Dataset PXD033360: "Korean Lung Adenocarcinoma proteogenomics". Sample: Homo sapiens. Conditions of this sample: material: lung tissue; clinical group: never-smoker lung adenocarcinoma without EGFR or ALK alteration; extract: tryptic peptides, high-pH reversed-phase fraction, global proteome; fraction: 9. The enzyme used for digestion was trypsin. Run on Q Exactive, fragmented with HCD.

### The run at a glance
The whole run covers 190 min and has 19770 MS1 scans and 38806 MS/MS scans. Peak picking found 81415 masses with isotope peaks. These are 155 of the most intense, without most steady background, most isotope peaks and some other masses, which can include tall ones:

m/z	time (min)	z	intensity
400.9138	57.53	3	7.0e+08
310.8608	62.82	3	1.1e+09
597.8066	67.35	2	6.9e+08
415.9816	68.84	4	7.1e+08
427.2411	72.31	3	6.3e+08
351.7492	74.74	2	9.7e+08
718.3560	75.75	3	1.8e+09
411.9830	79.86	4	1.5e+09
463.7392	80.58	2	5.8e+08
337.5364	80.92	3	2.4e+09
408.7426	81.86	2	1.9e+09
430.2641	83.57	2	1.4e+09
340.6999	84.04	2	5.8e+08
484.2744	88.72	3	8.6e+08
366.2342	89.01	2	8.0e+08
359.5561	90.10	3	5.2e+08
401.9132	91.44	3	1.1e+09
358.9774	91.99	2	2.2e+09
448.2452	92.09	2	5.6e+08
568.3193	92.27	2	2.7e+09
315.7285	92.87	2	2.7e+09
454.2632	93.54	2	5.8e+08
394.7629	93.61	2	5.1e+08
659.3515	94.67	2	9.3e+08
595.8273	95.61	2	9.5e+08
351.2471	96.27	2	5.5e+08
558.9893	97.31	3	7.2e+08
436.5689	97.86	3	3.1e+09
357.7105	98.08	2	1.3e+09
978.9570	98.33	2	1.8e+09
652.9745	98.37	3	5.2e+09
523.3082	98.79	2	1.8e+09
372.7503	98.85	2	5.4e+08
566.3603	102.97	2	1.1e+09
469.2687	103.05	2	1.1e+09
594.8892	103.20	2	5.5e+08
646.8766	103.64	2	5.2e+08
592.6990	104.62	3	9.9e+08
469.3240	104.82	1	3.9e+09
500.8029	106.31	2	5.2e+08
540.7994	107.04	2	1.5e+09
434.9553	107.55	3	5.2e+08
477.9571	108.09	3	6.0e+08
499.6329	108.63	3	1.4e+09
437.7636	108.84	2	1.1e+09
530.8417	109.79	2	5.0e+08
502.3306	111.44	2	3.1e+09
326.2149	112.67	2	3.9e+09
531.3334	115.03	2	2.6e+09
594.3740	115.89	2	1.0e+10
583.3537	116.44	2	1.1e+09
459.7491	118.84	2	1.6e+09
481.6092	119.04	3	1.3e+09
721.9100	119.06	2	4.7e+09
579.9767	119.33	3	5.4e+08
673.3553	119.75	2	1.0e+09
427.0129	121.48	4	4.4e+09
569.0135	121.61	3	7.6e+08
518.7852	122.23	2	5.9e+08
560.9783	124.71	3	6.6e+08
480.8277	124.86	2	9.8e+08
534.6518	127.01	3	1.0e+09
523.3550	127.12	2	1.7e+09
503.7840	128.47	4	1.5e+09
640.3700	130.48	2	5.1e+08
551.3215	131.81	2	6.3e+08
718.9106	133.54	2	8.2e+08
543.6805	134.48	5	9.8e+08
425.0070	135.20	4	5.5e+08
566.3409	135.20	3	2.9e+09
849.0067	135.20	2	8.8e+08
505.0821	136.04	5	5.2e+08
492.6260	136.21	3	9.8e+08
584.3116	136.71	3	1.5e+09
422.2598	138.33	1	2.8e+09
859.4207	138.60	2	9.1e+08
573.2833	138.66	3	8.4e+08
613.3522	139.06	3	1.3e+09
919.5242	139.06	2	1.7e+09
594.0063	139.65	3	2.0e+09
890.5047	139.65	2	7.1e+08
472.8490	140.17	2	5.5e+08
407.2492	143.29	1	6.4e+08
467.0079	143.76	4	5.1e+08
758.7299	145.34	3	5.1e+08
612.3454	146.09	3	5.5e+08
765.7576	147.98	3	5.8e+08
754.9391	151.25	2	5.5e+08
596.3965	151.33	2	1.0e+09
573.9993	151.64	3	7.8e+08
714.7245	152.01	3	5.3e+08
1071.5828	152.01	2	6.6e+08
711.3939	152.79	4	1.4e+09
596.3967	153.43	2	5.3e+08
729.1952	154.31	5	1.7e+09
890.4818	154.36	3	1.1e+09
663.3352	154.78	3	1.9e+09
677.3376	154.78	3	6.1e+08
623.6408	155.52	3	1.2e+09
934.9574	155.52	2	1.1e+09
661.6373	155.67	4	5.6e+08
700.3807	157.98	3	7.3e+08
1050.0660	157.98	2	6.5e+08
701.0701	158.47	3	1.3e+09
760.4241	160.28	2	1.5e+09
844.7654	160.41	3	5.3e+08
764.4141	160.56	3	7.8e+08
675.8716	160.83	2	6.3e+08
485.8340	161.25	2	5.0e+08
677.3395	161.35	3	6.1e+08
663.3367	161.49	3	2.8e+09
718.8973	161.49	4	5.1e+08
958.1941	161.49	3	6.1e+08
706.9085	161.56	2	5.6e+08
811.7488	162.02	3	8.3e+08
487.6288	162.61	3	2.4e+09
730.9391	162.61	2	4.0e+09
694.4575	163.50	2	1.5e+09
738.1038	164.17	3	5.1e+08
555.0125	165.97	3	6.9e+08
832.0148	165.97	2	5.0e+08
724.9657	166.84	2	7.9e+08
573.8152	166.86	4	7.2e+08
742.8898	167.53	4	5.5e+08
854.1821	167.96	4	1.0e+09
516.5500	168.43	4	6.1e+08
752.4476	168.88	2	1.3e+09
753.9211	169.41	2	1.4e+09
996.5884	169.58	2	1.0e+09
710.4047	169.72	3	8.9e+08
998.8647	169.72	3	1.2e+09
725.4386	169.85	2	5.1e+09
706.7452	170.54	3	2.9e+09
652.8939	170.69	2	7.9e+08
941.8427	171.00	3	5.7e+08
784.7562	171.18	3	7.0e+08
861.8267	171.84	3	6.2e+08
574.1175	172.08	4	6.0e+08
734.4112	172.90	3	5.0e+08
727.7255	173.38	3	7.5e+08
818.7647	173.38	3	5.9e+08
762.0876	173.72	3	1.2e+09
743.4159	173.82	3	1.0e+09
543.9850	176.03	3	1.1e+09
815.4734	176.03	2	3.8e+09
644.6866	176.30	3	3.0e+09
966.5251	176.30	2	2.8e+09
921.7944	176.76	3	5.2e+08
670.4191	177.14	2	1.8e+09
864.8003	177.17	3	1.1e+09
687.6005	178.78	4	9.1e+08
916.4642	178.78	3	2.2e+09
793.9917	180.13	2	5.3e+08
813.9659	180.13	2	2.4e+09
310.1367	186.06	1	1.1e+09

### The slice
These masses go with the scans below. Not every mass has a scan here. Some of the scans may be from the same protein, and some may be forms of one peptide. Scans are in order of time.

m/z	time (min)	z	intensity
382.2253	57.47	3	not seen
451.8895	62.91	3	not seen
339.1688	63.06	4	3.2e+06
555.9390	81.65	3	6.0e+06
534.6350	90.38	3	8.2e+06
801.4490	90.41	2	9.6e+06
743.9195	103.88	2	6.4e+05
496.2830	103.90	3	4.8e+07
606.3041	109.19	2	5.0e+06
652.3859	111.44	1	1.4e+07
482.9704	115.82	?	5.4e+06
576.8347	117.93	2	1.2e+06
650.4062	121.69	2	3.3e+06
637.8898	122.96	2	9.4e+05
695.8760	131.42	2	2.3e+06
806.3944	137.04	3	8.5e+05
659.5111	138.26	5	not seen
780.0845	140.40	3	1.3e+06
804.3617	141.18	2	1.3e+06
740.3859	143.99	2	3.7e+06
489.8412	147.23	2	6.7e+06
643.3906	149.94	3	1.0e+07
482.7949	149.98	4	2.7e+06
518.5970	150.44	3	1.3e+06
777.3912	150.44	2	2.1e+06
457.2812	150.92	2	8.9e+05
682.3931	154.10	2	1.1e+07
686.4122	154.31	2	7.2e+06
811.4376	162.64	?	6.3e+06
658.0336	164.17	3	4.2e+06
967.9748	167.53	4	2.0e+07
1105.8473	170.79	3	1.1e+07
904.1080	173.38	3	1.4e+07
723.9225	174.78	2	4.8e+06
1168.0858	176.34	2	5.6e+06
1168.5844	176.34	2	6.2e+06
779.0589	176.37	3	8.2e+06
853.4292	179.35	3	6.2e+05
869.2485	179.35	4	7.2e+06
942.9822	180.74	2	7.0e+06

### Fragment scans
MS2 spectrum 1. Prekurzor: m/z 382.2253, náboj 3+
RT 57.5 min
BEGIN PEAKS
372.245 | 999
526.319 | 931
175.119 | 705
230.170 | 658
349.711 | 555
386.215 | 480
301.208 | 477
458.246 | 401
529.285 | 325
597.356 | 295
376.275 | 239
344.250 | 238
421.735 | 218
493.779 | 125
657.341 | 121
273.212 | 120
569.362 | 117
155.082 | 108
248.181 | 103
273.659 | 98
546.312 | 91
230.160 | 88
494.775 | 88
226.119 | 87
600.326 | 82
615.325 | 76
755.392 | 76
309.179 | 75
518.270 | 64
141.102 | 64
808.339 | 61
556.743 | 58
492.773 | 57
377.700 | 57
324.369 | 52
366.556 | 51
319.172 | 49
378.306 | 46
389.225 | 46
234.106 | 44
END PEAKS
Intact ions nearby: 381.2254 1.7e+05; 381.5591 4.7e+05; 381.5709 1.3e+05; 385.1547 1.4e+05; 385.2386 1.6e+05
Candidate: (+229.16)-AAPGAAGSRR at M+2
Est. probability: 98%
Labelled peaks: y1 = 175.119 | y5 = 546.312 | y5^2 = 273.659 | y6^2 = 309.179 | y8^2 = 386.215 | y9^2 = 421.735 | b1 = 301.208 | b2 = 372.245 | b4 = 526.319 | b5 = 597.356 | y4-NH3 = 458.246 | y5-NH3 = 529.285 | y6-NH3 = 600.326 | y7-NH3 = 657.341 | y8-NH3^2 = 377.700 | a1 = 273.212 | a2 = 344.250 | a5 = 569.362 | PG internal = 155.082 | APG internal = 226.119 | whole tag = 230.170

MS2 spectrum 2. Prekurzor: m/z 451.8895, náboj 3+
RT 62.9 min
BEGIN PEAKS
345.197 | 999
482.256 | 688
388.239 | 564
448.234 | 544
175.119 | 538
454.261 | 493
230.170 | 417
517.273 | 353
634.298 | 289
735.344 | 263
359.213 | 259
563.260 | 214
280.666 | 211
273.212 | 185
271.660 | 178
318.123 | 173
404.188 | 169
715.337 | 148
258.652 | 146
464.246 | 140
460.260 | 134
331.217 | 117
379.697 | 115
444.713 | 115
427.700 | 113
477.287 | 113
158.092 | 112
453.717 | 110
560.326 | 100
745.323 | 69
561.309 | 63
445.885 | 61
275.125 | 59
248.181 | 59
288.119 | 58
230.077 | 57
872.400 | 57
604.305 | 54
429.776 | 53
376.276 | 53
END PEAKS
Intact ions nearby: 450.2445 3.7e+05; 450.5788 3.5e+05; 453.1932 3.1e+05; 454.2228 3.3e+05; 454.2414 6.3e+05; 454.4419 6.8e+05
Candidate: (+229.16)-DHHTADLC(+57.02)R
Est. probability: 99%
Labelled peaks: y1 = 175.119 | y3 = 448.234 | y4 = 563.260 | y5 = 634.298 | y6 = 735.344 | y7 = 872.400 | b1 = 345.197 | b2 = 482.256 | b6^2 = 453.717 | y1-NH3 = 158.092 | y2-NH3 = 318.123 | y7-H2O^2 = 427.700 | b2-H2O = 464.246 | b6-H2O^2 = 444.713 | a2 = 454.261 | precursor-H2O^3 = 445.885 | HH internal = 275.125 | TAD internal = 288.119 | whole tag = 230.170

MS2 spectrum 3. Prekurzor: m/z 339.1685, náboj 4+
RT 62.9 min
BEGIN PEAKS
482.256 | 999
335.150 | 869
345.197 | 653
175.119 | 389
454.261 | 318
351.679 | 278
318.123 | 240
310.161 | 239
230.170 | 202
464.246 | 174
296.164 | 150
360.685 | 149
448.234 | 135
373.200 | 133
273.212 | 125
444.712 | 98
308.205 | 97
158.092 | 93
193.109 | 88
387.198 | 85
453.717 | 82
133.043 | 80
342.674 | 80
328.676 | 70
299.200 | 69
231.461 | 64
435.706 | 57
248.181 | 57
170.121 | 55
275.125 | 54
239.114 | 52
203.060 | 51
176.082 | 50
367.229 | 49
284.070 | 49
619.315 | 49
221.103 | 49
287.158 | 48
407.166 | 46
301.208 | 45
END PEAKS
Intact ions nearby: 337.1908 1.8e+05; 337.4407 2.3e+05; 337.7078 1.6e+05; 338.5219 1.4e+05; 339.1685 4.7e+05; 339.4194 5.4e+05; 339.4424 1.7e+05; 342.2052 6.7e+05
The same neutral mass as scan 2, at another charge and at about the same time. The peaks in common include that scan's b1, b2, b6^2, y1 and y3.
Candidate: (+229.16)-DHHTADLC(+57.02)R
Est. probability: 99%
Labelled peaks: y1 = 175.119 | y2 = 335.150 | y3 = 448.234 | b1 = 345.197 | b2 = 482.256 | b3 = 619.315 | b3^2 = 310.161 | b4^2 = 360.685 | b6^2 = 453.717 | y1-NH3 = 158.092 | y2-NH3 = 318.123 | b2-H2O = 464.246 | b4-H2O^2 = 351.679 | b5-H2O^2 = 387.198 | b6-H2O^2 = 444.712 | a2 = 454.261 | HT-H2O internal = 221.103 | HT internal = 239.114 | HH internal = 275.125 | immonium C(cam) = 133.043 | whole tag = 230.170

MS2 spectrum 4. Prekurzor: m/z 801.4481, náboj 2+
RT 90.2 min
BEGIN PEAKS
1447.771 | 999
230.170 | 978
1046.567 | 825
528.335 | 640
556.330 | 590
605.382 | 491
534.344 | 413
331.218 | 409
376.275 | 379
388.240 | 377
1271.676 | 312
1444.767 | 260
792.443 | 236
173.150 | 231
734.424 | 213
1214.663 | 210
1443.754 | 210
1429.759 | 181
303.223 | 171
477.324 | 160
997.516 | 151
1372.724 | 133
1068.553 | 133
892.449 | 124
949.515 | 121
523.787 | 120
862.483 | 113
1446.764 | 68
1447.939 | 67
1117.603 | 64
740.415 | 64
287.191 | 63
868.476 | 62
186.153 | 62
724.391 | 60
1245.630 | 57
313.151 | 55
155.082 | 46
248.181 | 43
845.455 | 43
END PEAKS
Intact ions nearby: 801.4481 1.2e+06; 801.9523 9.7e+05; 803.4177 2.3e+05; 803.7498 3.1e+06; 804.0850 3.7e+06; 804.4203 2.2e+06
Candidate: (+229.16)-TGPAPSQEAGTK(+229.16)
Est. probability: 99%
Labelled peaks: y1 = 376.275 | y2 = 477.324 | y3 = 534.344 | y4 = 605.382 | y5 = 734.424 | y6 = 862.483 | y7 = 949.515 | y8 = 1046.567 | y8^2 = 523.787 | y9 = 1117.603 | y10 = 1214.663 | y11 = 1271.676 | b1 = 331.218 | b2 = 388.240 | b4 = 556.330 | b6 = 740.415 | b7 = 868.476 | b8 = 997.516 | b9 = 1068.553 | y6-NH3 = 845.455 | a1 = 303.223 | a4 = 528.335 | precursor-H2O^2 = 792.443 | GP internal = 155.082 | PSQ internal = 313.151 | whole tag = 230.170

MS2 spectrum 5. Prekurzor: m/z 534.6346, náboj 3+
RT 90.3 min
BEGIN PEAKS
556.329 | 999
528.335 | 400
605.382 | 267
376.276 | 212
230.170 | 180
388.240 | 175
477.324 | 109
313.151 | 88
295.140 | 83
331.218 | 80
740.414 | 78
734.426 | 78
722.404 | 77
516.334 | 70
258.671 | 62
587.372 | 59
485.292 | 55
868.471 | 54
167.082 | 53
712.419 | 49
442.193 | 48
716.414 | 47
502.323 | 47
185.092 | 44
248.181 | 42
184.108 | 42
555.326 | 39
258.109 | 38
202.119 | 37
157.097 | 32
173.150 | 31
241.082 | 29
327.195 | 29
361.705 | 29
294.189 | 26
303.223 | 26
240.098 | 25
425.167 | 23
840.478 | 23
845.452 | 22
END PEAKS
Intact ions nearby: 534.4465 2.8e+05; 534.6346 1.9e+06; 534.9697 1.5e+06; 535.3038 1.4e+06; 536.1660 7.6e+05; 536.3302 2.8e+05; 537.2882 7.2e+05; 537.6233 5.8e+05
The same neutral mass as scan 4, at another charge and at about the same time. Recurring here: scan 4's b2, b4, b6, b7, y1, y2, y4 and y5.
Candidate: (+229.16)-TGPAPSQEAGTK(+229.16)
Est. probability: 99%
Labelled peaks: y1 = 376.276 | y2 = 477.324 | y4 = 605.382 | y5 = 734.426 | b1 = 331.218 | b2 = 388.240 | b3 = 485.292 | b4 = 556.329 | b6 = 740.414 | b7 = 868.471 | y3-H2O = 516.334 | y3-H2O^2 = 258.671 | y4-H2O = 587.372 | y4-H2O^2 = 294.189 | y5-H2O = 716.414 | y6-NH3 = 845.452 | b6-H2O = 722.404 | a1 = 303.223 | a4 = 528.335 | a6 = 712.419 | a7 = 840.478 | PS-CO internal = 157.097 | PS-H2O internal = 167.082 | PS internal = 185.092 | QE-H2O internal = 240.098 | QE internal = 258.109 | PSQ-H2O internal = 295.140 | PSQ internal = 313.151 | PSQE internal = 442.193 | whole tag = 230.170

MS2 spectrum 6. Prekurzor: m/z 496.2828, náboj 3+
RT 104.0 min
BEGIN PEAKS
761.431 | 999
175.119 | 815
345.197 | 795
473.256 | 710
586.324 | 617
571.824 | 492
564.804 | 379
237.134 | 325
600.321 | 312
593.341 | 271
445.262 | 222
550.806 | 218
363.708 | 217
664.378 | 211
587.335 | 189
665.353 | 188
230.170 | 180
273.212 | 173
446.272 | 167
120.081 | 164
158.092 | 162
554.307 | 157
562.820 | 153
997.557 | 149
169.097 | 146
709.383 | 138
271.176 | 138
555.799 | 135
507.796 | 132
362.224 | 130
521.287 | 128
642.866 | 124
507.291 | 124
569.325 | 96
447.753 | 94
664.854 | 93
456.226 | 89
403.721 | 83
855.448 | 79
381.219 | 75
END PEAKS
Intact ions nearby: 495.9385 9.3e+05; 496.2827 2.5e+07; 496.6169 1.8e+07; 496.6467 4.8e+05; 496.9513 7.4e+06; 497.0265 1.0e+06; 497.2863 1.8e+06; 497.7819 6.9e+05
Candidate: (+229.16)-DQPRPAFSAIR
Est. probability: 99%
Labelled peaks: y1 = 175.119 | y4 = 446.272 | y5 = 593.341 | y6 = 664.378 | y7 = 761.431 | y7^2 = 381.219 | y9^2 = 507.796 | y10^2 = 571.824 | b1 = 345.197 | b2 = 473.256 | b4^2 = 363.708 | b6^2 = 447.753 | b7^2 = 521.287 | b8^2 = 564.804 | b9^2 = 600.321 | y1-NH3 = 158.092 | y2-NH3 = 271.176 | y9-NH3 = 997.557 | y10-H2O^2 = 562.820 | b2-NH3 = 456.226 | b4-NH3 = 709.383 | b5-NH3^2 = 403.721 | b8-H2O^2 = 555.799 | a2 = 445.262 | PA internal = 169.097 | immonium F = 120.081 | whole tag = 230.170

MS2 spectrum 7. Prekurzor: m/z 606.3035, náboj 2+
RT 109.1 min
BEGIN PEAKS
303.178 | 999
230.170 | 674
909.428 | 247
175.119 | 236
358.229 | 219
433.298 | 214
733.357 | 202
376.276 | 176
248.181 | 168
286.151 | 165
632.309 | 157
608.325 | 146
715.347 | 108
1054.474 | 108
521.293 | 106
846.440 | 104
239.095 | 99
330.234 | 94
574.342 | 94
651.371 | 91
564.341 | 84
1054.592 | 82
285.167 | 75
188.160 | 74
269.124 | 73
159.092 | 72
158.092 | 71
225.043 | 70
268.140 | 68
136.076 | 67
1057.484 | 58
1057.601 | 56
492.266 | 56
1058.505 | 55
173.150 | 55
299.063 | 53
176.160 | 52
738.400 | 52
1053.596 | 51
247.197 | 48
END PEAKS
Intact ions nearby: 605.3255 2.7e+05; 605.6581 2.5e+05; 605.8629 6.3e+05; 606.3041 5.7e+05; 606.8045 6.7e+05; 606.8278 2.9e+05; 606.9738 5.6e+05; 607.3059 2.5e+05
Candidate: (+229.16)-QYSWDQR
Est. probability: 95%
Labelled peaks: y1 = 175.119 | y2 = 303.178 | b1 = 358.229 | b2 = 521.293 | b3 = 608.325 | b5 = 909.428 | y1-NH3 = 158.092 | y2-H2O = 285.167 | y2-NH3 = 286.151 | a1 = 330.234 | immonium Y = 136.076 | immonium W = 159.092 | whole tag = 230.170

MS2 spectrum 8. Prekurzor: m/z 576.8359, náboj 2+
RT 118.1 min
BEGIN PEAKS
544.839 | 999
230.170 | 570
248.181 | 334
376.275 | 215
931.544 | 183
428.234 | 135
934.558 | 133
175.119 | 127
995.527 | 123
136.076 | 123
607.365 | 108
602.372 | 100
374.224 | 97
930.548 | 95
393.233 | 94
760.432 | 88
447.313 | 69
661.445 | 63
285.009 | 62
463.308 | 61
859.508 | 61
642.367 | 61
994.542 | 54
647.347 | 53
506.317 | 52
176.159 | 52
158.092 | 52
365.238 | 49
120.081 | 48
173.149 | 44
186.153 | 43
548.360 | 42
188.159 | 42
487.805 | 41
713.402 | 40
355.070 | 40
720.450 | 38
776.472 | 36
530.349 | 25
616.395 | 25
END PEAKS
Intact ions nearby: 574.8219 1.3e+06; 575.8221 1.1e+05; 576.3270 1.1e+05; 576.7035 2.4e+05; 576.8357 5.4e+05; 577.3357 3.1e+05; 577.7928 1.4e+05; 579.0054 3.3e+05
Candidate: (+229.16)-YITISGNR
Est. probability: 65%
Labelled peaks: y1 = 175.119 | y6 = 647.347 | y7 = 760.432 | b1 = 393.233 | b2 = 506.317 | b3 = 607.365 | b4 = 720.450 | y1-NH3 = 158.092 | a1 = 365.238 | immonium Y = 136.076 | whole tag = 230.170

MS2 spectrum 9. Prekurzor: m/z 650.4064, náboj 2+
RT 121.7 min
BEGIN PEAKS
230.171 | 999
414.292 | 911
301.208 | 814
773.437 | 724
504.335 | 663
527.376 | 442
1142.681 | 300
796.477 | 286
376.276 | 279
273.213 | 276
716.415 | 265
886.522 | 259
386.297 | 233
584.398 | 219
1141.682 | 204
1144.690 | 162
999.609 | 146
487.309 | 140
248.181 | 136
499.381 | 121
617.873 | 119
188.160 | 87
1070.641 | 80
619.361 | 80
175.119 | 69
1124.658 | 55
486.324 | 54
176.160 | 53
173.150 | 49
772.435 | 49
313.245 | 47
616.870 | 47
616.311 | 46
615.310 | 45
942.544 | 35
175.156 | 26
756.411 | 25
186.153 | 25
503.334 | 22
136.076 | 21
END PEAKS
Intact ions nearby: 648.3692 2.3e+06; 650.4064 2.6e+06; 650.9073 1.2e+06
Candidate: (+229.16)-ALIGPDQK(+229.16)
Est. probability: 99%
Labelled peaks: y1 = 376.276 | y2 = 504.335 | y3 = 619.361 | y4 = 716.415 | y5 = 773.437 | y6 = 886.522 | y7 = 999.609 | b1 = 301.208 | b2 = 414.292 | b3 = 527.376 | b4 = 584.398 | b6 = 796.477 | y2-H2O = 486.324 | y2-NH3 = 487.309 | y5-NH3 = 756.411 | a1 = 273.213 | a2 = 386.297 | a3 = 499.381 | whole tag = 230.171

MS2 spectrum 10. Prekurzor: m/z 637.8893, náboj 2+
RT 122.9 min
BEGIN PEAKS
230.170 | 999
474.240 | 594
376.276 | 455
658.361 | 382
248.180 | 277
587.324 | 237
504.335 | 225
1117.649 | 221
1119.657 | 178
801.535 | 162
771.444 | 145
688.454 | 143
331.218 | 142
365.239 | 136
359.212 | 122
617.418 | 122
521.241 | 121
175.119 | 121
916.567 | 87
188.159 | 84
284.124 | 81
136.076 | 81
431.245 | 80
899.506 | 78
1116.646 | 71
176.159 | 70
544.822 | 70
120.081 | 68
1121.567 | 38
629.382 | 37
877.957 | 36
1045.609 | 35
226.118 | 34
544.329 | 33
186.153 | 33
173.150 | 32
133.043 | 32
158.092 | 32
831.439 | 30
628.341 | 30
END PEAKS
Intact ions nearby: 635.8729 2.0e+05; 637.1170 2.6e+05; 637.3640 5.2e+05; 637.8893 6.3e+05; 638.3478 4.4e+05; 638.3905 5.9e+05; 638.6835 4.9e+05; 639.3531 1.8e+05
Candidate: (+229.16)-EDLAIQK(+229.16)
Est. probability: 85%
Lower-ranked matches: (+229.16)-EDIALQK(+229.16) (prob. 10%)
I/L variants: identical fragment masses.
Labelled peaks (top candidate): y1 = 376.276 | y2 = 504.335 | y3 = 617.418 | y4 = 688.454 | y5 = 801.535 | y6 = 916.567 | b1 = 359.212 | b2 = 474.240 | b3 = 587.324 | b4 = 658.361 | b5 = 771.444 | b6 = 899.506 | a1 = 331.218 | precursor-NH3^2 = 629.382 | whole tag = 230.170

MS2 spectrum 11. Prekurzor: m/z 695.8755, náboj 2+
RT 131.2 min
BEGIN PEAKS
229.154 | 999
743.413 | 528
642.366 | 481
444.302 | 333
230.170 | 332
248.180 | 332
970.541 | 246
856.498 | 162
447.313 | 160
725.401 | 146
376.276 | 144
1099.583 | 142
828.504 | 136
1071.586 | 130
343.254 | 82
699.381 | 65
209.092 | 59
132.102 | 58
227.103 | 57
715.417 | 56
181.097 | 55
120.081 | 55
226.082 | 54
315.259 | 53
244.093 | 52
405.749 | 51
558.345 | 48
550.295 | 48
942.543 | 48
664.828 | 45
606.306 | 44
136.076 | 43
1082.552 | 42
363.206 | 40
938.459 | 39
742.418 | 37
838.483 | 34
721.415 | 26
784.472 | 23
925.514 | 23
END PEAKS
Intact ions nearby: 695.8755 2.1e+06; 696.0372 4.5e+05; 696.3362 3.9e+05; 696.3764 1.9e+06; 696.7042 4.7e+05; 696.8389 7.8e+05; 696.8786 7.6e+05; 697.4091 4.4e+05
Candidate: unidentified

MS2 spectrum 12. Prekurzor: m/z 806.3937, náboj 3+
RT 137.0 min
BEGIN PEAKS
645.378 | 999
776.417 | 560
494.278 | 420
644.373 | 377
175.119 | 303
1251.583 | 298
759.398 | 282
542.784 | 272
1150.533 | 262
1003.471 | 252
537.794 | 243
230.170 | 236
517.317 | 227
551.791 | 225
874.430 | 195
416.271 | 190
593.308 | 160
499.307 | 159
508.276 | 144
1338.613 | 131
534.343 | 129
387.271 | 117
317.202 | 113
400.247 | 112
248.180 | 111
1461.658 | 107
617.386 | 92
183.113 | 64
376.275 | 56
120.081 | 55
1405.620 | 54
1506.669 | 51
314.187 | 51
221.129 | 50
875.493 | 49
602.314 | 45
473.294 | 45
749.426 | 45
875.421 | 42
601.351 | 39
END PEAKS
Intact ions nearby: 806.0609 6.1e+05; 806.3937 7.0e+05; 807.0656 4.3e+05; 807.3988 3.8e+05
Candidate: (+229.16)-SVTQMVM(+15.99)GSTFEDDQEVIR
Est. probability: 90%
Labelled peaks: y1 = 175.119 | y3 = 387.271 | y5 = 644.373 | y6 = 759.398 | y7 = 874.430 | y8 = 1003.471 | y9 = 1150.533 | y10 = 1251.583 | y11 = 1338.613 | b1 = 317.202 | b2 = 416.271 | b3 = 517.317 | b4 = 645.378 | b5 = 776.417 | b6 = 875.493 | b3-H2O = 499.307 | a4 = 617.386 | immonium F = 120.081 | whole tag = 230.170

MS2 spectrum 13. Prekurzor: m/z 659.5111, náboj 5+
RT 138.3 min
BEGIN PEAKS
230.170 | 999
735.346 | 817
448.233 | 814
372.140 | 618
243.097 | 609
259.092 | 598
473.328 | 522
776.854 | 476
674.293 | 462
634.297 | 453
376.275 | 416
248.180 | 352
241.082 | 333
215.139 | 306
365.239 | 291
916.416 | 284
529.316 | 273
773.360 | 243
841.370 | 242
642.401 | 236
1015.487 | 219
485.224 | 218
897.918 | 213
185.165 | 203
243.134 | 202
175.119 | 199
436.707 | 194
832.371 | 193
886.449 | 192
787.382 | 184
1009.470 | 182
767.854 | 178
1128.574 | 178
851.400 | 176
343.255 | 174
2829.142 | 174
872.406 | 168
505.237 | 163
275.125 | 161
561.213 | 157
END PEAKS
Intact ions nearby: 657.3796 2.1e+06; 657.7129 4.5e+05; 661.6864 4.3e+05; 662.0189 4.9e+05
Compared with scan 2, the neutral mass is about 1939.87 Da heavier. Shared peaks include that scan's y1, y3, y5, y6 and y7.
Candidate: (+42.01)-AEELVLERC(+57.02)DLELETNGRDHHTADLC(+57.02)R
Est. probability: 90%
Labelled peaks: y1 = 175.119 | y3 = 448.233 | y5 = 634.297 | y6 = 735.346 | y7 = 872.406 | y7^2 = 436.707 | y8 = 1009.470 | y8^2 = 505.237 | y13^2 = 776.854 | y14^2 = 841.370 | y15^2 = 897.918 | b2 = 243.097 | b3 = 372.140 | b4 = 485.224 | y13-H2O^2 = 767.854 | y14-H2O^2 = 832.371 | EL-CO internal = 215.139 | EE-H2O internal = 241.082 | EL internal = 243.134 | EE internal = 259.092 | HH internal = 275.125 | ERC(+57.02)D internal = 561.213

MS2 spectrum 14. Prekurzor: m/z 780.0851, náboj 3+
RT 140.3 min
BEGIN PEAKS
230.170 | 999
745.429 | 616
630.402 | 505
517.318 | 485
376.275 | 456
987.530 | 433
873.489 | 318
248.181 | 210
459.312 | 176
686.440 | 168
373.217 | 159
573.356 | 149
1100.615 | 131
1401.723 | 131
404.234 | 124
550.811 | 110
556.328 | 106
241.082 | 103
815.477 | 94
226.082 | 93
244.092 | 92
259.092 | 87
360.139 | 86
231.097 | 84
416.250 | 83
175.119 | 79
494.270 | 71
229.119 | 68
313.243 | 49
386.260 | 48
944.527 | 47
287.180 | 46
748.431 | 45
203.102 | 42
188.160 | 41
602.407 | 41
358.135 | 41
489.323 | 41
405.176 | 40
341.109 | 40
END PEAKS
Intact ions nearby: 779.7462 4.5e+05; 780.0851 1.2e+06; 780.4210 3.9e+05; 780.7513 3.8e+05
Candidate: (+229.16)-SSLLDQNLTEEEINM(+15.99)K(+229.16)
Est. probability: 90%
Labelled peaks: y1 = 376.275 | b2 = 404.234 | b3 = 517.318 | b4 = 630.402 | b5 = 745.429 | b6 = 873.489 | b7 = 987.530 | b8 = 1100.615 | y2-CH4SO = 459.312 | y3-CH4SO = 573.356 | y4-CH4SO = 686.440 | y5-CH4SO = 815.477 | y6-CH4SO = 944.527 | a3 = 489.323 | a4 = 602.407 | TE-CO internal = 203.102 | LD internal = 229.119 | TE internal = 231.097 | EE-H2O internal = 241.082 | DQ internal = 244.092 | EE internal = 259.092 | DQN internal = 358.135 | TEE internal = 360.139 | whole tag = 230.170

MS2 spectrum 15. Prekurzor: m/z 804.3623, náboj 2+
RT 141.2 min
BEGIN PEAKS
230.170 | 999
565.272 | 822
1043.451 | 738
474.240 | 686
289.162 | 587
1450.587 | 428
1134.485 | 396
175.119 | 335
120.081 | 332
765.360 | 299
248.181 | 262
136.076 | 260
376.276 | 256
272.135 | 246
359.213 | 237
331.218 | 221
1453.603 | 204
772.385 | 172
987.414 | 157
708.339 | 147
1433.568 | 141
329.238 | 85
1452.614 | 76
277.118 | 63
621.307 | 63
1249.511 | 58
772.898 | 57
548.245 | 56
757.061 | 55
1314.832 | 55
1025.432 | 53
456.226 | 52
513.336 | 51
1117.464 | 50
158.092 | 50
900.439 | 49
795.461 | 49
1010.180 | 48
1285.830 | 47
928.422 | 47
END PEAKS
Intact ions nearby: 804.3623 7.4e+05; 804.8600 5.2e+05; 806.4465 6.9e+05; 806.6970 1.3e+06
Candidate: (+229.16)-EDFSGYDFENR
Est. probability: 99%
Labelled peaks: y1 = 175.119 | y2 = 289.162 | y4 = 565.272 | y8 = 987.414 | y9 = 1134.485 | y10 = 1249.511 | b1 = 359.213 | b2 = 474.240 | b3 = 621.307 | b4 = 708.339 | b5 = 765.360 | b6 = 928.422 | b7 = 1043.451 | y1-NH3 = 158.092 | y2-NH3 = 272.135 | y4-NH3 = 548.245 | y9-NH3 = 1117.464 | b2-H2O = 456.226 | b7-H2O = 1025.432 | a1 = 331.218 | FE internal = 277.118 | immonium F = 120.081 | immonium Y = 136.076 | whole tag = 230.170

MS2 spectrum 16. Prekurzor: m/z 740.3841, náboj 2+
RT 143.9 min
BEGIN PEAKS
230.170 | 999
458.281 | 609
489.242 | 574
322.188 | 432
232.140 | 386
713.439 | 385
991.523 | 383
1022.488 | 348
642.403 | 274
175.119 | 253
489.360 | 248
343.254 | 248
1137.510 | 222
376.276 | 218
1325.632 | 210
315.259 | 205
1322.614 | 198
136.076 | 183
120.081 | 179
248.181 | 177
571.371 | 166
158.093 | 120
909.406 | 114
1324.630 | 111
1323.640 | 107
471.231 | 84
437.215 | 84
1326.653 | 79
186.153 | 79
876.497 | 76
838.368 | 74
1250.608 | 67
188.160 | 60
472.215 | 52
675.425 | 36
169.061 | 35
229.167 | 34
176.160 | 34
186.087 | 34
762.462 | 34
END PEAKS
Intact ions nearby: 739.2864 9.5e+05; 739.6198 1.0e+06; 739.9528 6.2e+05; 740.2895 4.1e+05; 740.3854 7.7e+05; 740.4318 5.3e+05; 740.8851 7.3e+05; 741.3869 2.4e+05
Candidate: (+229.16)-LDLAAYDQEGR
Est. probability: 99%
Labelled peaks: y1 = 175.119 | y2 = 232.140 | y4 = 489.242 | y7 = 838.368 | y8 = 909.406 | y9 = 1022.488 | y10 = 1137.510 | b1 = 343.254 | b2 = 458.281 | b4 = 642.403 | b5 = 713.439 | b6 = 876.497 | b7 = 991.523 | y1-NH3 = 158.093 | y4-H2O = 471.231 | y4-NH3 = 472.215 | a1 = 315.259 | immonium Y = 136.076 | whole tag = 230.170

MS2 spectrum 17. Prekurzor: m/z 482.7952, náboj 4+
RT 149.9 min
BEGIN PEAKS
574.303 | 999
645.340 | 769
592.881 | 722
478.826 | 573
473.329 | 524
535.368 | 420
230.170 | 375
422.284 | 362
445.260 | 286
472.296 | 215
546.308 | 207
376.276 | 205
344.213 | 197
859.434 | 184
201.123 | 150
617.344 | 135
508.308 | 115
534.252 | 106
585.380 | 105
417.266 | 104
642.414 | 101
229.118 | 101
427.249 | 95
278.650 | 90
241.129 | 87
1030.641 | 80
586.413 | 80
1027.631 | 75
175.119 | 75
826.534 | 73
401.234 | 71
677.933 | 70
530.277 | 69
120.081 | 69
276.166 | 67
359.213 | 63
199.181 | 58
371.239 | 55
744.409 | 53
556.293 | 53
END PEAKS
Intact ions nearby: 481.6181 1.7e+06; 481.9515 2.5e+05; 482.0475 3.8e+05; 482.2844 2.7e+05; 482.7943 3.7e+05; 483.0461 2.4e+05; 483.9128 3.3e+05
Candidate: (+229.16)-NTEAVDLITRLPK(+229.16)
Est. probability: 99%
Labelled peaks: y1 = 376.276 | y2 = 473.329 | y3 = 586.413 | y5^2 = 422.284 | y6^2 = 478.826 | y7^2 = 535.368 | y8^2 = 592.881 | y9^2 = 642.414 | y10^2 = 677.933 | b1 = 344.213 | b2 = 445.260 | b3 = 574.303 | b4 = 645.340 | b5 = 744.409 | b6 = 859.434 | y5-NH3 = 826.534 | b2-H2O = 427.249 | b3-H2O = 556.293 | a2 = 417.266 | a3 = 546.308 | a4 = 617.344 | DL-CO internal = 201.123 | DL internal = 229.118 | ITR internal = 371.239 | whole tag = 230.170

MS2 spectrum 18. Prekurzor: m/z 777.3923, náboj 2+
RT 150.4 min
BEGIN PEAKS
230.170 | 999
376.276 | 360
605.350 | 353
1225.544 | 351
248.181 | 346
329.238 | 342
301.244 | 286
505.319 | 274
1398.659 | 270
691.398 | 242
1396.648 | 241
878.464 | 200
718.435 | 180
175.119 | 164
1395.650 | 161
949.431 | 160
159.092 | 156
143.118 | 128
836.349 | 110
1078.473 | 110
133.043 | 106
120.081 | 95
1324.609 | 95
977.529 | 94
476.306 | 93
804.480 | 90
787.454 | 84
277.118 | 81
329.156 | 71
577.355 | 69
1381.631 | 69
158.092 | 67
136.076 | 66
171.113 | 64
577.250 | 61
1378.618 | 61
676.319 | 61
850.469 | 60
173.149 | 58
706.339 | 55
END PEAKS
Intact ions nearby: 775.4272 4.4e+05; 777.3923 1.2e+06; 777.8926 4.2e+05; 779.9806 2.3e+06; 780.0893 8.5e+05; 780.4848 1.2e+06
Candidate: (+229.16)-VFEIC(+57.02)VC(+57.02)ANGR
Est. probability: 99%
Labelled peaks: y1 = 175.119 | y5 = 577.250 | y6 = 676.319 | y7 = 836.349 | y8 = 949.431 | y9 = 1078.473 | y10 = 1225.544 | b1 = 329.238 | b2 = 476.306 | b3 = 605.350 | b4 = 718.435 | b5 = 878.464 | b6 = 977.529 | y1-NH3 = 158.092 | y3-NH3 = 329.156 | a1 = 301.244 | a3 = 577.355 | a5 = 850.469 | FE internal = 277.118 | immonium F = 120.081 | immonium C(cam) = 133.043 | whole tag = 230.170

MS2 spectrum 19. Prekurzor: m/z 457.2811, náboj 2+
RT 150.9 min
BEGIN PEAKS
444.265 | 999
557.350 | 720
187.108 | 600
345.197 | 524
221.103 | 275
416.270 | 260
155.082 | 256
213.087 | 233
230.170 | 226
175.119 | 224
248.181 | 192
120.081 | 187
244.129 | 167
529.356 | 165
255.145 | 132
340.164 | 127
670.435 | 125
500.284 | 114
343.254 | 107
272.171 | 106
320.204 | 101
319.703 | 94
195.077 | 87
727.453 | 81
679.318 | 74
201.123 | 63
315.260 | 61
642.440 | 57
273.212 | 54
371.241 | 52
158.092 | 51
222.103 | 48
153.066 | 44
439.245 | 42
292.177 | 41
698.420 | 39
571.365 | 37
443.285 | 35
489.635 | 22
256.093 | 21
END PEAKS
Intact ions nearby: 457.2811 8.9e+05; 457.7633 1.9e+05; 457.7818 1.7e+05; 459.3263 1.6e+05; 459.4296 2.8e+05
Candidate: (+229.16)-N(+0.98)VIIGPA
Est. probability: 98%
Labelled peaks: y2 = 187.108 | y3 = 244.129 | b1 = 345.197 | b2 = 444.265 | b3 = 557.350 | b4 = 670.435 | b5 = 727.453 | a2 = 416.270 | a3 = 529.356 | a4 = 642.440 | GP internal = 155.082 | whole tag = 230.170

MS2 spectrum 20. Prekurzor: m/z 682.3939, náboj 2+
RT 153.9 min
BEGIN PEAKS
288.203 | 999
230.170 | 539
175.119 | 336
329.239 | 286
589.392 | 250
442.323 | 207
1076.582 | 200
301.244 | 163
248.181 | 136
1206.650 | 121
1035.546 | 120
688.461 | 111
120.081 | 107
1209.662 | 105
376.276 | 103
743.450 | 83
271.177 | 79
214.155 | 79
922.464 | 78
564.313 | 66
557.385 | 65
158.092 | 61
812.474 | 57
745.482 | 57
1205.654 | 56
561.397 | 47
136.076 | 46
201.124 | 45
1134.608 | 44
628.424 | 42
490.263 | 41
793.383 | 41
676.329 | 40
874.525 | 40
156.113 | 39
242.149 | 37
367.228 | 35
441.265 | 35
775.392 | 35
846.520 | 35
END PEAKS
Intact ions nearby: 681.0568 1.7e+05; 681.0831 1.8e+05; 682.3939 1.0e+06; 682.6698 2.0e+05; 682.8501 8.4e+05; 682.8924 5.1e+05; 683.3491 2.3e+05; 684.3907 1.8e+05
Candidate: (+229.16)-VLFVGESDIR
Est. probability: 99%
Labelled peaks: y1 = 175.119 | y2 = 288.203 | y4 = 490.263 | y6 = 676.329 | y7 = 775.392 | y8 = 922.464 | y9 = 1035.546 | b1 = 329.239 | b2 = 442.323 | b3 = 589.392 | b4 = 688.461 | b5 = 745.482 | b6 = 874.525 | b8 = 1076.582 | y1-NH3 = 158.092 | y2-NH3 = 271.177 | a1 = 301.244 | a3 = 561.397 | immonium F = 120.081 | whole tag = 230.170

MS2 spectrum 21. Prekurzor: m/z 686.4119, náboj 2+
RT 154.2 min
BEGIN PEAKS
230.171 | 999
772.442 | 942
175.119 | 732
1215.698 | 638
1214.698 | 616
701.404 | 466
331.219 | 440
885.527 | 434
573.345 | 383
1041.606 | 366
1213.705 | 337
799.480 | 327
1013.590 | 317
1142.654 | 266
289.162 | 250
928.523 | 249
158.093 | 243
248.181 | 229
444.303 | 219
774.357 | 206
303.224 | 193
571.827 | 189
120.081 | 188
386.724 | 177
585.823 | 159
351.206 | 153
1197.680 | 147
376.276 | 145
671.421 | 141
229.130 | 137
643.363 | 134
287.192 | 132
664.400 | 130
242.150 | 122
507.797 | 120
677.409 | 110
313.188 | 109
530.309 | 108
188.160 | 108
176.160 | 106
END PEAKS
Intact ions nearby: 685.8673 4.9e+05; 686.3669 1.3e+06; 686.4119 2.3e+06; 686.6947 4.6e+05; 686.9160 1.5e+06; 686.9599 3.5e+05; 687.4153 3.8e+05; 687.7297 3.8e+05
Candidate: (+229.16)-TLEQALQLAR
Est. probability: 99%
Labelled peaks: y1 = 175.119 | y6 = 671.421 | y7 = 799.480 | y8 = 928.523 | y9 = 1041.606 | b1 = 331.219 | b2 = 444.303 | b3 = 573.345 | b4 = 701.404 | b5 = 772.442 | b6 = 885.527 | b7 = 1013.590 | y1-NH3 = 158.093 | y2-NH3 = 229.130 | a1 = 303.224 | precursor-H2O^2 = 677.409 | LQ internal = 242.150 | QAL internal = 313.188 | whole tag = 230.171

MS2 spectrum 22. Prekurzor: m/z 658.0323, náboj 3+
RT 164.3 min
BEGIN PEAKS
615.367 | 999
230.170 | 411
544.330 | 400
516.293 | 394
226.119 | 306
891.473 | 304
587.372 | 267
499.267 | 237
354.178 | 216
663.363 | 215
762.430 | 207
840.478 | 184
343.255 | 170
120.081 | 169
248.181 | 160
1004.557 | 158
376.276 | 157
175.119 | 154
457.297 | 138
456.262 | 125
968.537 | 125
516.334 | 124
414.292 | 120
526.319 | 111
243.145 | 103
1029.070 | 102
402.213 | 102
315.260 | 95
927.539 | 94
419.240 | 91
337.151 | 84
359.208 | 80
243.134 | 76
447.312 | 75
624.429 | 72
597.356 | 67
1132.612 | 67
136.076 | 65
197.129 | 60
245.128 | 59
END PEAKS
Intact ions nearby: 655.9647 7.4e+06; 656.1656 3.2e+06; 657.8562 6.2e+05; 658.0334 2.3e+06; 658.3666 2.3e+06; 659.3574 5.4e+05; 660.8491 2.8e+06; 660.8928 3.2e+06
Candidate: (+229.16)-INSAPQQIEVFPPFR
Est. probability: 99%
Labelled peaks: y1 = 175.119 | y3 = 419.240 | y4 = 516.293 | y5 = 663.363 | y6 = 762.430 | y7 = 891.473 | y8 = 1004.557 | y9 = 1132.612 | b1 = 343.255 | b2 = 457.297 | b3 = 544.330 | b4 = 615.367 | b6 = 840.478 | b7 = 968.537 | y3-NH3 = 402.213 | y4-NH3 = 499.267 | b3-H2O = 526.319 | b4-H2O = 597.356 | a1 = 315.260 | a3 = 516.334 | a4 = 587.372 | PQ internal = 226.119 | IE internal = 243.134 | FP internal = 245.128 | PQQ internal = 354.178 | immonium F = 120.081 | whole tag = 230.170

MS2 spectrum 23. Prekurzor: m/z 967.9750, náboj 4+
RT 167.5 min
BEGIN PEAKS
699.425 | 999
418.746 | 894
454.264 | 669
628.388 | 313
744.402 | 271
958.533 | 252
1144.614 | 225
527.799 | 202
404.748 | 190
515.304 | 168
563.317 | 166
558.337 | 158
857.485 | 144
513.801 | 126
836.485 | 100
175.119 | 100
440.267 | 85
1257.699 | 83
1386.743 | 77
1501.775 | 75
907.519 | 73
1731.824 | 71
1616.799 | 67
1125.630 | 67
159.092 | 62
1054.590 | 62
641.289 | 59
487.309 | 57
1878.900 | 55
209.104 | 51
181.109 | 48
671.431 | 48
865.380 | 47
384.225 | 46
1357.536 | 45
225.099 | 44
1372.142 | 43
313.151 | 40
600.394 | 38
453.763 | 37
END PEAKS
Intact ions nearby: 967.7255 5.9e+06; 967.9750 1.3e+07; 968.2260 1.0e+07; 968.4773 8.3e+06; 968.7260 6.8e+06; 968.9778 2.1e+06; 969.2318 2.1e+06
Candidate: (+229.16)-DGLLAHAFAPGTGVGGDSHFDDDELWTLGEGQVVR at M+1
Est. probability: 99%
Labelled peaks: y1 = 175.119 | y5 = 558.337 | y7 = 744.402 | y8 = 857.485 | y9 = 958.533 | y10 = 1144.614 | y11 = 1257.699 | y12 = 1386.743 | y13 = 1501.775 | y14 = 1616.799 | y15 = 1731.824 | y16 = 1878.900 | y26^2 = 1372.142 | b3 = 515.304 | b4 = 628.388 | b5 = 699.425 | b6 = 836.485 | b6^2 = 418.746 | b7 = 907.519 | b7^2 = 454.264 | b8 = 1054.590 | b8^2 = 527.799 | b9 = 1125.630 | b9^2 = 563.317 | a3 = 487.309 | a4 = 600.394 | a5 = 671.431 | AH-CO internal = 181.109 | AH internal = 209.104 | SH internal = 225.099 | PGTG internal = 313.151 | GQVV internal = 384.225 | immonium W = 159.092

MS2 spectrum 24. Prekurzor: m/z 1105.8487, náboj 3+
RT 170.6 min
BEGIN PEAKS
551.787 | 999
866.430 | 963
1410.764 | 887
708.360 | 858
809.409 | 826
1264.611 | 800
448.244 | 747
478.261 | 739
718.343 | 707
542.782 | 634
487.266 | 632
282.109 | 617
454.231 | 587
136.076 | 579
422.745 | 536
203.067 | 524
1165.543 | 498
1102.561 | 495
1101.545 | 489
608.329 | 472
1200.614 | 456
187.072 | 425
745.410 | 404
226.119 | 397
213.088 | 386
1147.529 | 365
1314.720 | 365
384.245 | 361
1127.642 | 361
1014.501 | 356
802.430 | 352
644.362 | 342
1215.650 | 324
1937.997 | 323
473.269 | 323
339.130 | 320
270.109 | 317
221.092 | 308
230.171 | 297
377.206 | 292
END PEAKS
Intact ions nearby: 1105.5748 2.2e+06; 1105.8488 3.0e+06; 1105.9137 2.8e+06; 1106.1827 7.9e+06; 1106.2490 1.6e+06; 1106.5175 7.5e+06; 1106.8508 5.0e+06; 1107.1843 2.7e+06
Candidate: none found

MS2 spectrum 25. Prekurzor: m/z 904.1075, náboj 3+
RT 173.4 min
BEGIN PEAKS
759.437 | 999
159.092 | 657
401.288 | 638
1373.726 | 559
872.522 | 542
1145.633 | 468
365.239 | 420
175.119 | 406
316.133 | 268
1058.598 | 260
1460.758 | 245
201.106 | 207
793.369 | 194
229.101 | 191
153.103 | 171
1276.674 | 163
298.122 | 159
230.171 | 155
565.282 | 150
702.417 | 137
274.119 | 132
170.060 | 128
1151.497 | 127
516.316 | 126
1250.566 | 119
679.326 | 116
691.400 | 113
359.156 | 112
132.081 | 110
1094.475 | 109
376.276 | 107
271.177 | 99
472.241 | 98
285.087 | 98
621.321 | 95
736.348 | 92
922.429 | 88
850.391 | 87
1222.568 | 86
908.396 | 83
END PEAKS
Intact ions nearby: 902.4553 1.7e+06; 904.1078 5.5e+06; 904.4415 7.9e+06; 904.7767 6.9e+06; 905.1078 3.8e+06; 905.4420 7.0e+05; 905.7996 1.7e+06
Candidate: (+229.16)-WDNNYGDGVSPMSWIGSVDILR
Est. probability: 99%
Labelled peaks: y1 = 175.119 | y3 = 401.288 | y4 = 516.316 | y6 = 702.417 | y7 = 759.437 | y8 = 872.522 | y9 = 1058.598 | y10 = 1145.633 | y11 = 1276.674 | y12 = 1373.726 | y13 = 1460.758 | b5 = 922.429 | b7 = 1094.475 | b8 = 1151.497 | b9 = 1250.566 | y2-NH3 = 271.177 | a9 = 1222.568 | PM-CO internal = 201.106 | PM internal = 229.101 | SW internal = 274.119 | SPM-H2O internal = 298.122 | SPM internal = 316.133 | DGVS internal = 359.156 | immonium W = 159.092 | whole tag = 230.171

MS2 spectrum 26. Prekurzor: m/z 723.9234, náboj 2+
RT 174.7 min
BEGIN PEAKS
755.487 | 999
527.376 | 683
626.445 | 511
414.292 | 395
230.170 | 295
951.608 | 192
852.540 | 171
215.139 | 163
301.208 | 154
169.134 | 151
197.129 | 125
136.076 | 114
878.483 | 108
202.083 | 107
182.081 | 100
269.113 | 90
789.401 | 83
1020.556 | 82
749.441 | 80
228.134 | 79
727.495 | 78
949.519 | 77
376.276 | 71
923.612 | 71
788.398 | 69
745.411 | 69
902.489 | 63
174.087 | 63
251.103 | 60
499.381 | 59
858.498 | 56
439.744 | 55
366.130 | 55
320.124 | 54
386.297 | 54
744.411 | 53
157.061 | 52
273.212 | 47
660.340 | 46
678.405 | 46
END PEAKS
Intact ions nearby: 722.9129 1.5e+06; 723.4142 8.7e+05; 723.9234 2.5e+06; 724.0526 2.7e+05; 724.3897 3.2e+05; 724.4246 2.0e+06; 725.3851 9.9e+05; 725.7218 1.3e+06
Candidate: (+229.16)-ALLVEPVINSY
Est. probability: 99%
Labelled peaks: y1 = 182.081 | y2 = 269.113 | b1 = 301.208 | b2 = 414.292 | b3 = 527.376 | b4 = 626.445 | b5 = 755.487 | b6 = 852.540 | b7 = 951.608 | y2-H2O = 251.103 | y3-NH3 = 366.130 | a1 = 273.212 | a2 = 386.297 | a3 = 499.381 | a5 = 727.495 | a7 = 923.612 | PV-CO internal = 169.134 | NS-CO internal = 174.087 | PV internal = 197.129 | NS internal = 202.083 | IN internal = 228.134 | immonium Y = 136.076 | whole tag = 230.170

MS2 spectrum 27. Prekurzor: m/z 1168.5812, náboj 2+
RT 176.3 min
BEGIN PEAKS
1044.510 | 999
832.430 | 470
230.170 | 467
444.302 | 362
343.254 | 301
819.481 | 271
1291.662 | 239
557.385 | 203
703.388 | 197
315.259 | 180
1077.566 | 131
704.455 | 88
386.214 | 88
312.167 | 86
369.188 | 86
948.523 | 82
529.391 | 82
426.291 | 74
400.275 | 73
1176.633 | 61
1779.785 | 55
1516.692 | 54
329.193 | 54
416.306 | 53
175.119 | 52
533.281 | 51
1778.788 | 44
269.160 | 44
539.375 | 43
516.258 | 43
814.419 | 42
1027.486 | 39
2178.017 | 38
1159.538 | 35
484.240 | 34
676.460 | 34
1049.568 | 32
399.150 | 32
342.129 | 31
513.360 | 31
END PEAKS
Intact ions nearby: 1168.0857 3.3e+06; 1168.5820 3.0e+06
Candidate: (+229.16)-LTIFDEEVDPDEGLFGPGR at M+1
Est. probability: 90%
Labelled peaks: y1 = 175.119 | y3 = 329.193 | y4 = 386.214 | y5 = 533.281 | y7 = 703.388 | y8 = 832.430 | y10 = 1044.510 | y11 = 1159.538 | y14 = 1516.692 | y16 = 1778.788 | b1 = 343.254 | b2 = 444.302 | b3 = 557.385 | b4 = 704.455 | b5 = 819.481 | b6 = 948.523 | b7 = 1077.566 | b8 = 1176.633 | b9 = 1291.662 | y3-NH3 = 312.167 | y4-NH3 = 369.188 | y5-NH3 = 516.258 | y8-H2O = 814.419 | y10-NH3 = 1027.486 | b2-H2O = 426.291 | b3-H2O = 539.375 | a1 = 315.259 | a2 = 416.306 | a3 = 529.391 | a4 = 676.460 | a7 = 1049.568 | PDE internal = 342.129 | PDEG internal = 399.150 | whole tag = 230.170 | y16 M+1 = 1779.785

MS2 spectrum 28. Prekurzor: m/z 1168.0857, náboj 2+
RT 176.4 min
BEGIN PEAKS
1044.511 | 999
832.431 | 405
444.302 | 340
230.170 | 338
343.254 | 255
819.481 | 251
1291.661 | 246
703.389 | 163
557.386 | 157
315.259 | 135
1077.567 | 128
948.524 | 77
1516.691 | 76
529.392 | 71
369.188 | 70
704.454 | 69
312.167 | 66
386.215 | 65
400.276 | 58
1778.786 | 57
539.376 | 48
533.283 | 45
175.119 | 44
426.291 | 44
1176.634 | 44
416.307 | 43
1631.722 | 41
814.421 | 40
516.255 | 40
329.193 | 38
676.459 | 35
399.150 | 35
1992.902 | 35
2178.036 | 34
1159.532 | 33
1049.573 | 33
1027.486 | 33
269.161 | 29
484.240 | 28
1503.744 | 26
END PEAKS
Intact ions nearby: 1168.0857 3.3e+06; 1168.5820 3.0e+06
Candidate: (+229.16)-LTIFDEEVDPDEGLFGPGR
Est. probability: 99%
Labelled peaks: y1 = 175.119 | y3 = 329.193 | y4 = 386.215 | y5 = 533.283 | y7 = 703.389 | y8 = 832.431 | y10 = 1044.511 | y11 = 1159.532 | y14 = 1516.691 | y15 = 1631.722 | y16 = 1778.786 | y18 = 1992.902 | b1 = 343.254 | b2 = 444.302 | b3 = 557.386 | b4 = 704.454 | b5 = 819.481 | b6 = 948.524 | b7 = 1077.567 | b8 = 1176.634 | b9 = 1291.661 | b11 = 1503.744 | y3-NH3 = 312.167 | y4-NH3 = 369.188 | y5-NH3 = 516.255 | y8-H2O = 814.421 | y10-NH3 = 1027.486 | b2-H2O = 426.291 | b3-H2O = 539.376 | a1 = 315.259 | a2 = 416.307 | a3 = 529.392 | a4 = 676.459 | a7 = 1049.573 | PDEG internal = 399.150 | whole tag = 230.170

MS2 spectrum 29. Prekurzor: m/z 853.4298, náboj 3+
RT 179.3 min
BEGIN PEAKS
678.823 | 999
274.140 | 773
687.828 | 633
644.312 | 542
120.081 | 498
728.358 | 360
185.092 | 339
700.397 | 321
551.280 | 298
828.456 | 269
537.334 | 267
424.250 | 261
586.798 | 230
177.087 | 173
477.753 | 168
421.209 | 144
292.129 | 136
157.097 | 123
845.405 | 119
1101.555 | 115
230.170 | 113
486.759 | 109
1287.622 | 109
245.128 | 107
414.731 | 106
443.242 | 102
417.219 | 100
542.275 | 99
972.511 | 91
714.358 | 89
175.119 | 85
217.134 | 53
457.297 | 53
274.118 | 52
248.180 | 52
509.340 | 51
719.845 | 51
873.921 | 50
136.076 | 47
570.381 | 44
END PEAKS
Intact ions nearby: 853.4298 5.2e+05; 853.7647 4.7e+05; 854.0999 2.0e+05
Candidate: (+229.16)-GHIYQGSEADSVFSGFLIFPSA
Est. probability: 99%
Labelled peaks: y2 = 177.087 | y3 = 274.140 | y4 = 421.209 | b2 = 424.250 | b3 = 537.334 | b4 = 700.397 | b5 = 828.456 | b5^2 = 414.731 | b6^2 = 443.242 | b7 = 972.511 | b7^2 = 486.759 | b8 = 1101.555 | b8^2 = 551.280 | b9^2 = 586.798 | b10 = 1287.622 | b10^2 = 644.312 | b11^2 = 687.828 | b7-H2O^2 = 477.753 | b8-H2O^2 = 542.275 | b11-H2O^2 = 678.823 | b12-H2O^2 = 728.358 | b14-H2O^2 = 845.405 | b15-H2O^2 = 873.921 | a3 = 509.340 | PS-CO internal = 157.097 | PS internal = 185.092 | FP-CO internal = 217.134 | FP internal = 245.128 | YQ internal = 292.129 | immonium F = 120.081 | immonium Y = 136.076 | whole tag = 230.170

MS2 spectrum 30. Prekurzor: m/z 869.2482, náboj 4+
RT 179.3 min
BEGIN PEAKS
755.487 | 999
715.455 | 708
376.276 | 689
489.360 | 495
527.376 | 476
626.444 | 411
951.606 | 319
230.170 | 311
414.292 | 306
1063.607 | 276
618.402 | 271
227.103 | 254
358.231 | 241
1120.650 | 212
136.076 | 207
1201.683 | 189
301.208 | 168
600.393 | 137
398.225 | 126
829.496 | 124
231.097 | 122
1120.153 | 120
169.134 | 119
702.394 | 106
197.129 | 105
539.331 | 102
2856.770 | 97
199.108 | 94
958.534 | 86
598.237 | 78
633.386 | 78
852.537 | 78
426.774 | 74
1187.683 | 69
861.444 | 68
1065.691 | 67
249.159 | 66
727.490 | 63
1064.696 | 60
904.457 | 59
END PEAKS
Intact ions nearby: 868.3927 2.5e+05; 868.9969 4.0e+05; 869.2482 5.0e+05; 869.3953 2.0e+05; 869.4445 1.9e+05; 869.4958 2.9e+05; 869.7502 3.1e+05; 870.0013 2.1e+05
Candidate: (+229.16)-ALLVEPVINSYLLAERDLYLENPEIK(+229.16) at M+1
Est. probability: 99%
Labelled peaks: y1 = 376.276 | y2 = 489.360 | y3 = 618.402 | y4 = 715.455 | y4^2 = 358.231 | y5 = 829.496 | y6 = 958.534 | b1 = 301.208 | b2 = 414.292 | b3 = 527.376 | b4 = 626.444 | b5 = 755.487 | b6 = 852.537 | b7 = 951.606 | b8 = 1064.696 | b17^2 = 1063.607 | b18^2 = 1120.153 | b19^2 = 1201.683 | y3-H2O = 600.393 | a5 = 727.490 | PV-CO internal = 169.134 | PV internal = 197.129 | EP-CO internal = 199.108 | EP internal = 227.103 | immonium Y = 136.076 | whole tag = 230.170 | b8 M+1 = 1065.691 | b18^2 M+1 = 1120.650

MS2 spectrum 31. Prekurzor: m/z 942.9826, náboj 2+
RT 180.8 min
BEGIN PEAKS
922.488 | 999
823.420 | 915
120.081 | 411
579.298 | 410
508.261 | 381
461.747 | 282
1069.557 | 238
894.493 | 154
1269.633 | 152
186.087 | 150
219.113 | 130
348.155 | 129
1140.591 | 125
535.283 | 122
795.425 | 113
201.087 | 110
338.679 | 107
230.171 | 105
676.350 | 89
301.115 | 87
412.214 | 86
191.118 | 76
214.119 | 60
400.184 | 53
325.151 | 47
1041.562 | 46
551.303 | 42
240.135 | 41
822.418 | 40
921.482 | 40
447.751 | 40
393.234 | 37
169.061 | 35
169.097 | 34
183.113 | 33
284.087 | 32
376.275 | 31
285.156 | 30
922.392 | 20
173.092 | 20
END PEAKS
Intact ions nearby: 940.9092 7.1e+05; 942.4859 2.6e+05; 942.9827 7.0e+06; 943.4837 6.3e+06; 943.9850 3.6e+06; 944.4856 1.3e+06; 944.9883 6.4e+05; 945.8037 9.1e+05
Candidate: (+229.16)-YDAPFVFAEVNADVV
Est. probability: 99%
Labelled peaks: b1 = 393.234 | b2 = 508.261 | b3 = 579.298 | b4 = 676.350 | b5 = 823.420 | b6 = 922.488 | b7 = 1069.557 | b8 = 1140.591 | b9 = 1269.633 | a3 = 551.303 | a5 = 795.425 | a6 = 894.493 | a7 = 1041.562 | AP internal = 169.097 | AE-CO internal = 173.092 | NA internal = 186.087 | FA-CO internal = 191.118 | AE internal = 201.087 | VN internal = 214.119 | FA internal = 219.113 | VNA internal = 285.156 | NAD internal = 301.115 | FAE internal = 348.155 | VNAD internal = 400.184 | immonium F = 120.081 | whole tag = 230.171

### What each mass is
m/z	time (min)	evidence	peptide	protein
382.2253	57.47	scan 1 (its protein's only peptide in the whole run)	(+229.16)-AAPGAAGSRR at M+2	H1-10 (rests on one peptide)
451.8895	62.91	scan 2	(+229.16)-DHHTADLC(+57.02)R	TGM2
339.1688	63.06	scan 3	(+229.16)-DHHTADLC(+57.02)R	TGM2
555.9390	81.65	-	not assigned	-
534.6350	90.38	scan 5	(+229.16)-TGPAPSQEAGTK(+229.16)	TGM2
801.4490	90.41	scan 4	(+229.16)-TGPAPSQEAGTK(+229.16)	TGM2
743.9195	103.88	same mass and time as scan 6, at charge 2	(+229.16)-DQPRPAFSAIR	C1QA
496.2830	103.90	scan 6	(+229.16)-DQPRPAFSAIR	C1QA
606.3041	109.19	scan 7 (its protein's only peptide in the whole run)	(+229.16)-QYSWDQR	RP2 (rests on one peptide)
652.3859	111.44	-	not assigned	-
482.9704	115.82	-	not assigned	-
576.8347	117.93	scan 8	(+229.16)-YITISGNR (uncertain)	DST, if the peptide is right
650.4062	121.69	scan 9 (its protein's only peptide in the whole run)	(+229.16)-ALIGPDQK(+229.16)	DOCK6 (rests on one peptide)
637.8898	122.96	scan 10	(+229.16)-EDLAIQK(+229.16)	RMDN3 (or a close relative)
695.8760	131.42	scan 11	not assigned	-
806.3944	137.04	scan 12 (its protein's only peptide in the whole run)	(+229.16)-SVTQMVM(+15.99)GSTFEDDQEVIR	CYP20A1 (rests on one peptide)
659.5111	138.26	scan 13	(+42.01)-AEELVLERC(+57.02)DLELETNGRDHHTADLC(+57.02)R	TGM2
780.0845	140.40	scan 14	(+229.16)-SSLLDQNLTEEEINM(+15.99)K(+229.16)	DST
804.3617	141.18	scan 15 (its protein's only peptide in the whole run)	(+229.16)-EDFSGYDFENR	TTC39C (rests on one peptide)
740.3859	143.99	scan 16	(+229.16)-LDLAAYDQEGR	NUP210
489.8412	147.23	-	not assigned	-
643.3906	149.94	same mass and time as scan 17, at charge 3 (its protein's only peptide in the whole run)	(+229.16)-NTEAVDLITRLPK(+229.16)	MRPL27 (rests on one peptide)
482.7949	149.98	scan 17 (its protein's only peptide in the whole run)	(+229.16)-NTEAVDLITRLPK(+229.16)	MRPL27 (rests on one peptide)
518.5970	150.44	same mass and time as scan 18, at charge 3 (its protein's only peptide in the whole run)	(+229.16)-VFEIC(+57.02)VC(+57.02)ANGR	SGCD (rests on one peptide)
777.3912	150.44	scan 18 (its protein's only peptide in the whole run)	(+229.16)-VFEIC(+57.02)VC(+57.02)ANGR	SGCD (rests on one peptide)
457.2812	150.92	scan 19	(+229.16)-N(+0.98)VIIGPA	TGM2
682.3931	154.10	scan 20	(+229.16)-VLFVGESDIR	HS1BP3
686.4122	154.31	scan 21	(+229.16)-TLEQALQLAR	DST
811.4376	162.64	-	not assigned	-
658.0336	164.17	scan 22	(+229.16)-INSAPQQIEVFPPFR	NUP210
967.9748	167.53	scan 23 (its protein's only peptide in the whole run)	(+229.16)-DGLLAHAFAPGTGVGGDSHFDDDELWTLGEGQVVR at M+1	MMP2 (rests on one peptide)
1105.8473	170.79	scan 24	not assigned	-
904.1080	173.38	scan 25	(+229.16)-WDNNYGDGVSPMSWIGSVDILR	TGM2
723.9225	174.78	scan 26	(+229.16)-ALLVEPVINSY	TGM2
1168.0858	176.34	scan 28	(+229.16)-LTIFDEEVDPDEGLFGPGR	HS1BP3
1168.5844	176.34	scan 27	(+229.16)-LTIFDEEVDPDEGLFGPGR at M+1	HS1BP3
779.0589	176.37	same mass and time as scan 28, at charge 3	(+229.16)-LTIFDEEVDPDEGLFGPGR	HS1BP3
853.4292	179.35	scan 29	(+229.16)-GHIYQGSEADSVFSGFLIFPSA	C1QA
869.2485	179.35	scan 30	(+229.16)-ALLVEPVINSYLLAERDLYLENPEIK(+229.16) at M+1	TGM2
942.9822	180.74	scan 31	(+229.16)-YDAPFVFAEVNADVV	TGM2

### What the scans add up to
- Scans 2, 3, 4, 5, 13, 19, 25, 26, 30 and 31: 8 peptides of Protein-glutamine gamma-glutamyltransferase 2 (TGM2, P21980). These scans cover residues 2-28, 63-74, 241-262, 388-402, 565-590 and 681-687 of its 687 residues.
- Scans 6 and 29: 2 peptides of Complement C1q subcomponent subunit A (C1QA, P02745). These scans cover residues 111-121 and 224-245 of its 245 residues.
- Scans 14 and 21: 2 peptides of Dystonin (DST, Q03001). These scans cover residues 591-606 and 5713-5722 of its 7570 residues. Scan 8 may belong here too.
- Scans 16 and 22: 2 peptides of Nuclear pore membrane glycoprotein 210 (NUP210, Q8TEM1). These scans cover residues 787-797 and 1068-1082 of its 1887 residues.
- Scans 20, 27 and 28: 2 peptides of HCLS1-binding protein 3 (HS1BP3, Q53T59). These scans cover residues 97-106 and 228-246 of its 392 residues.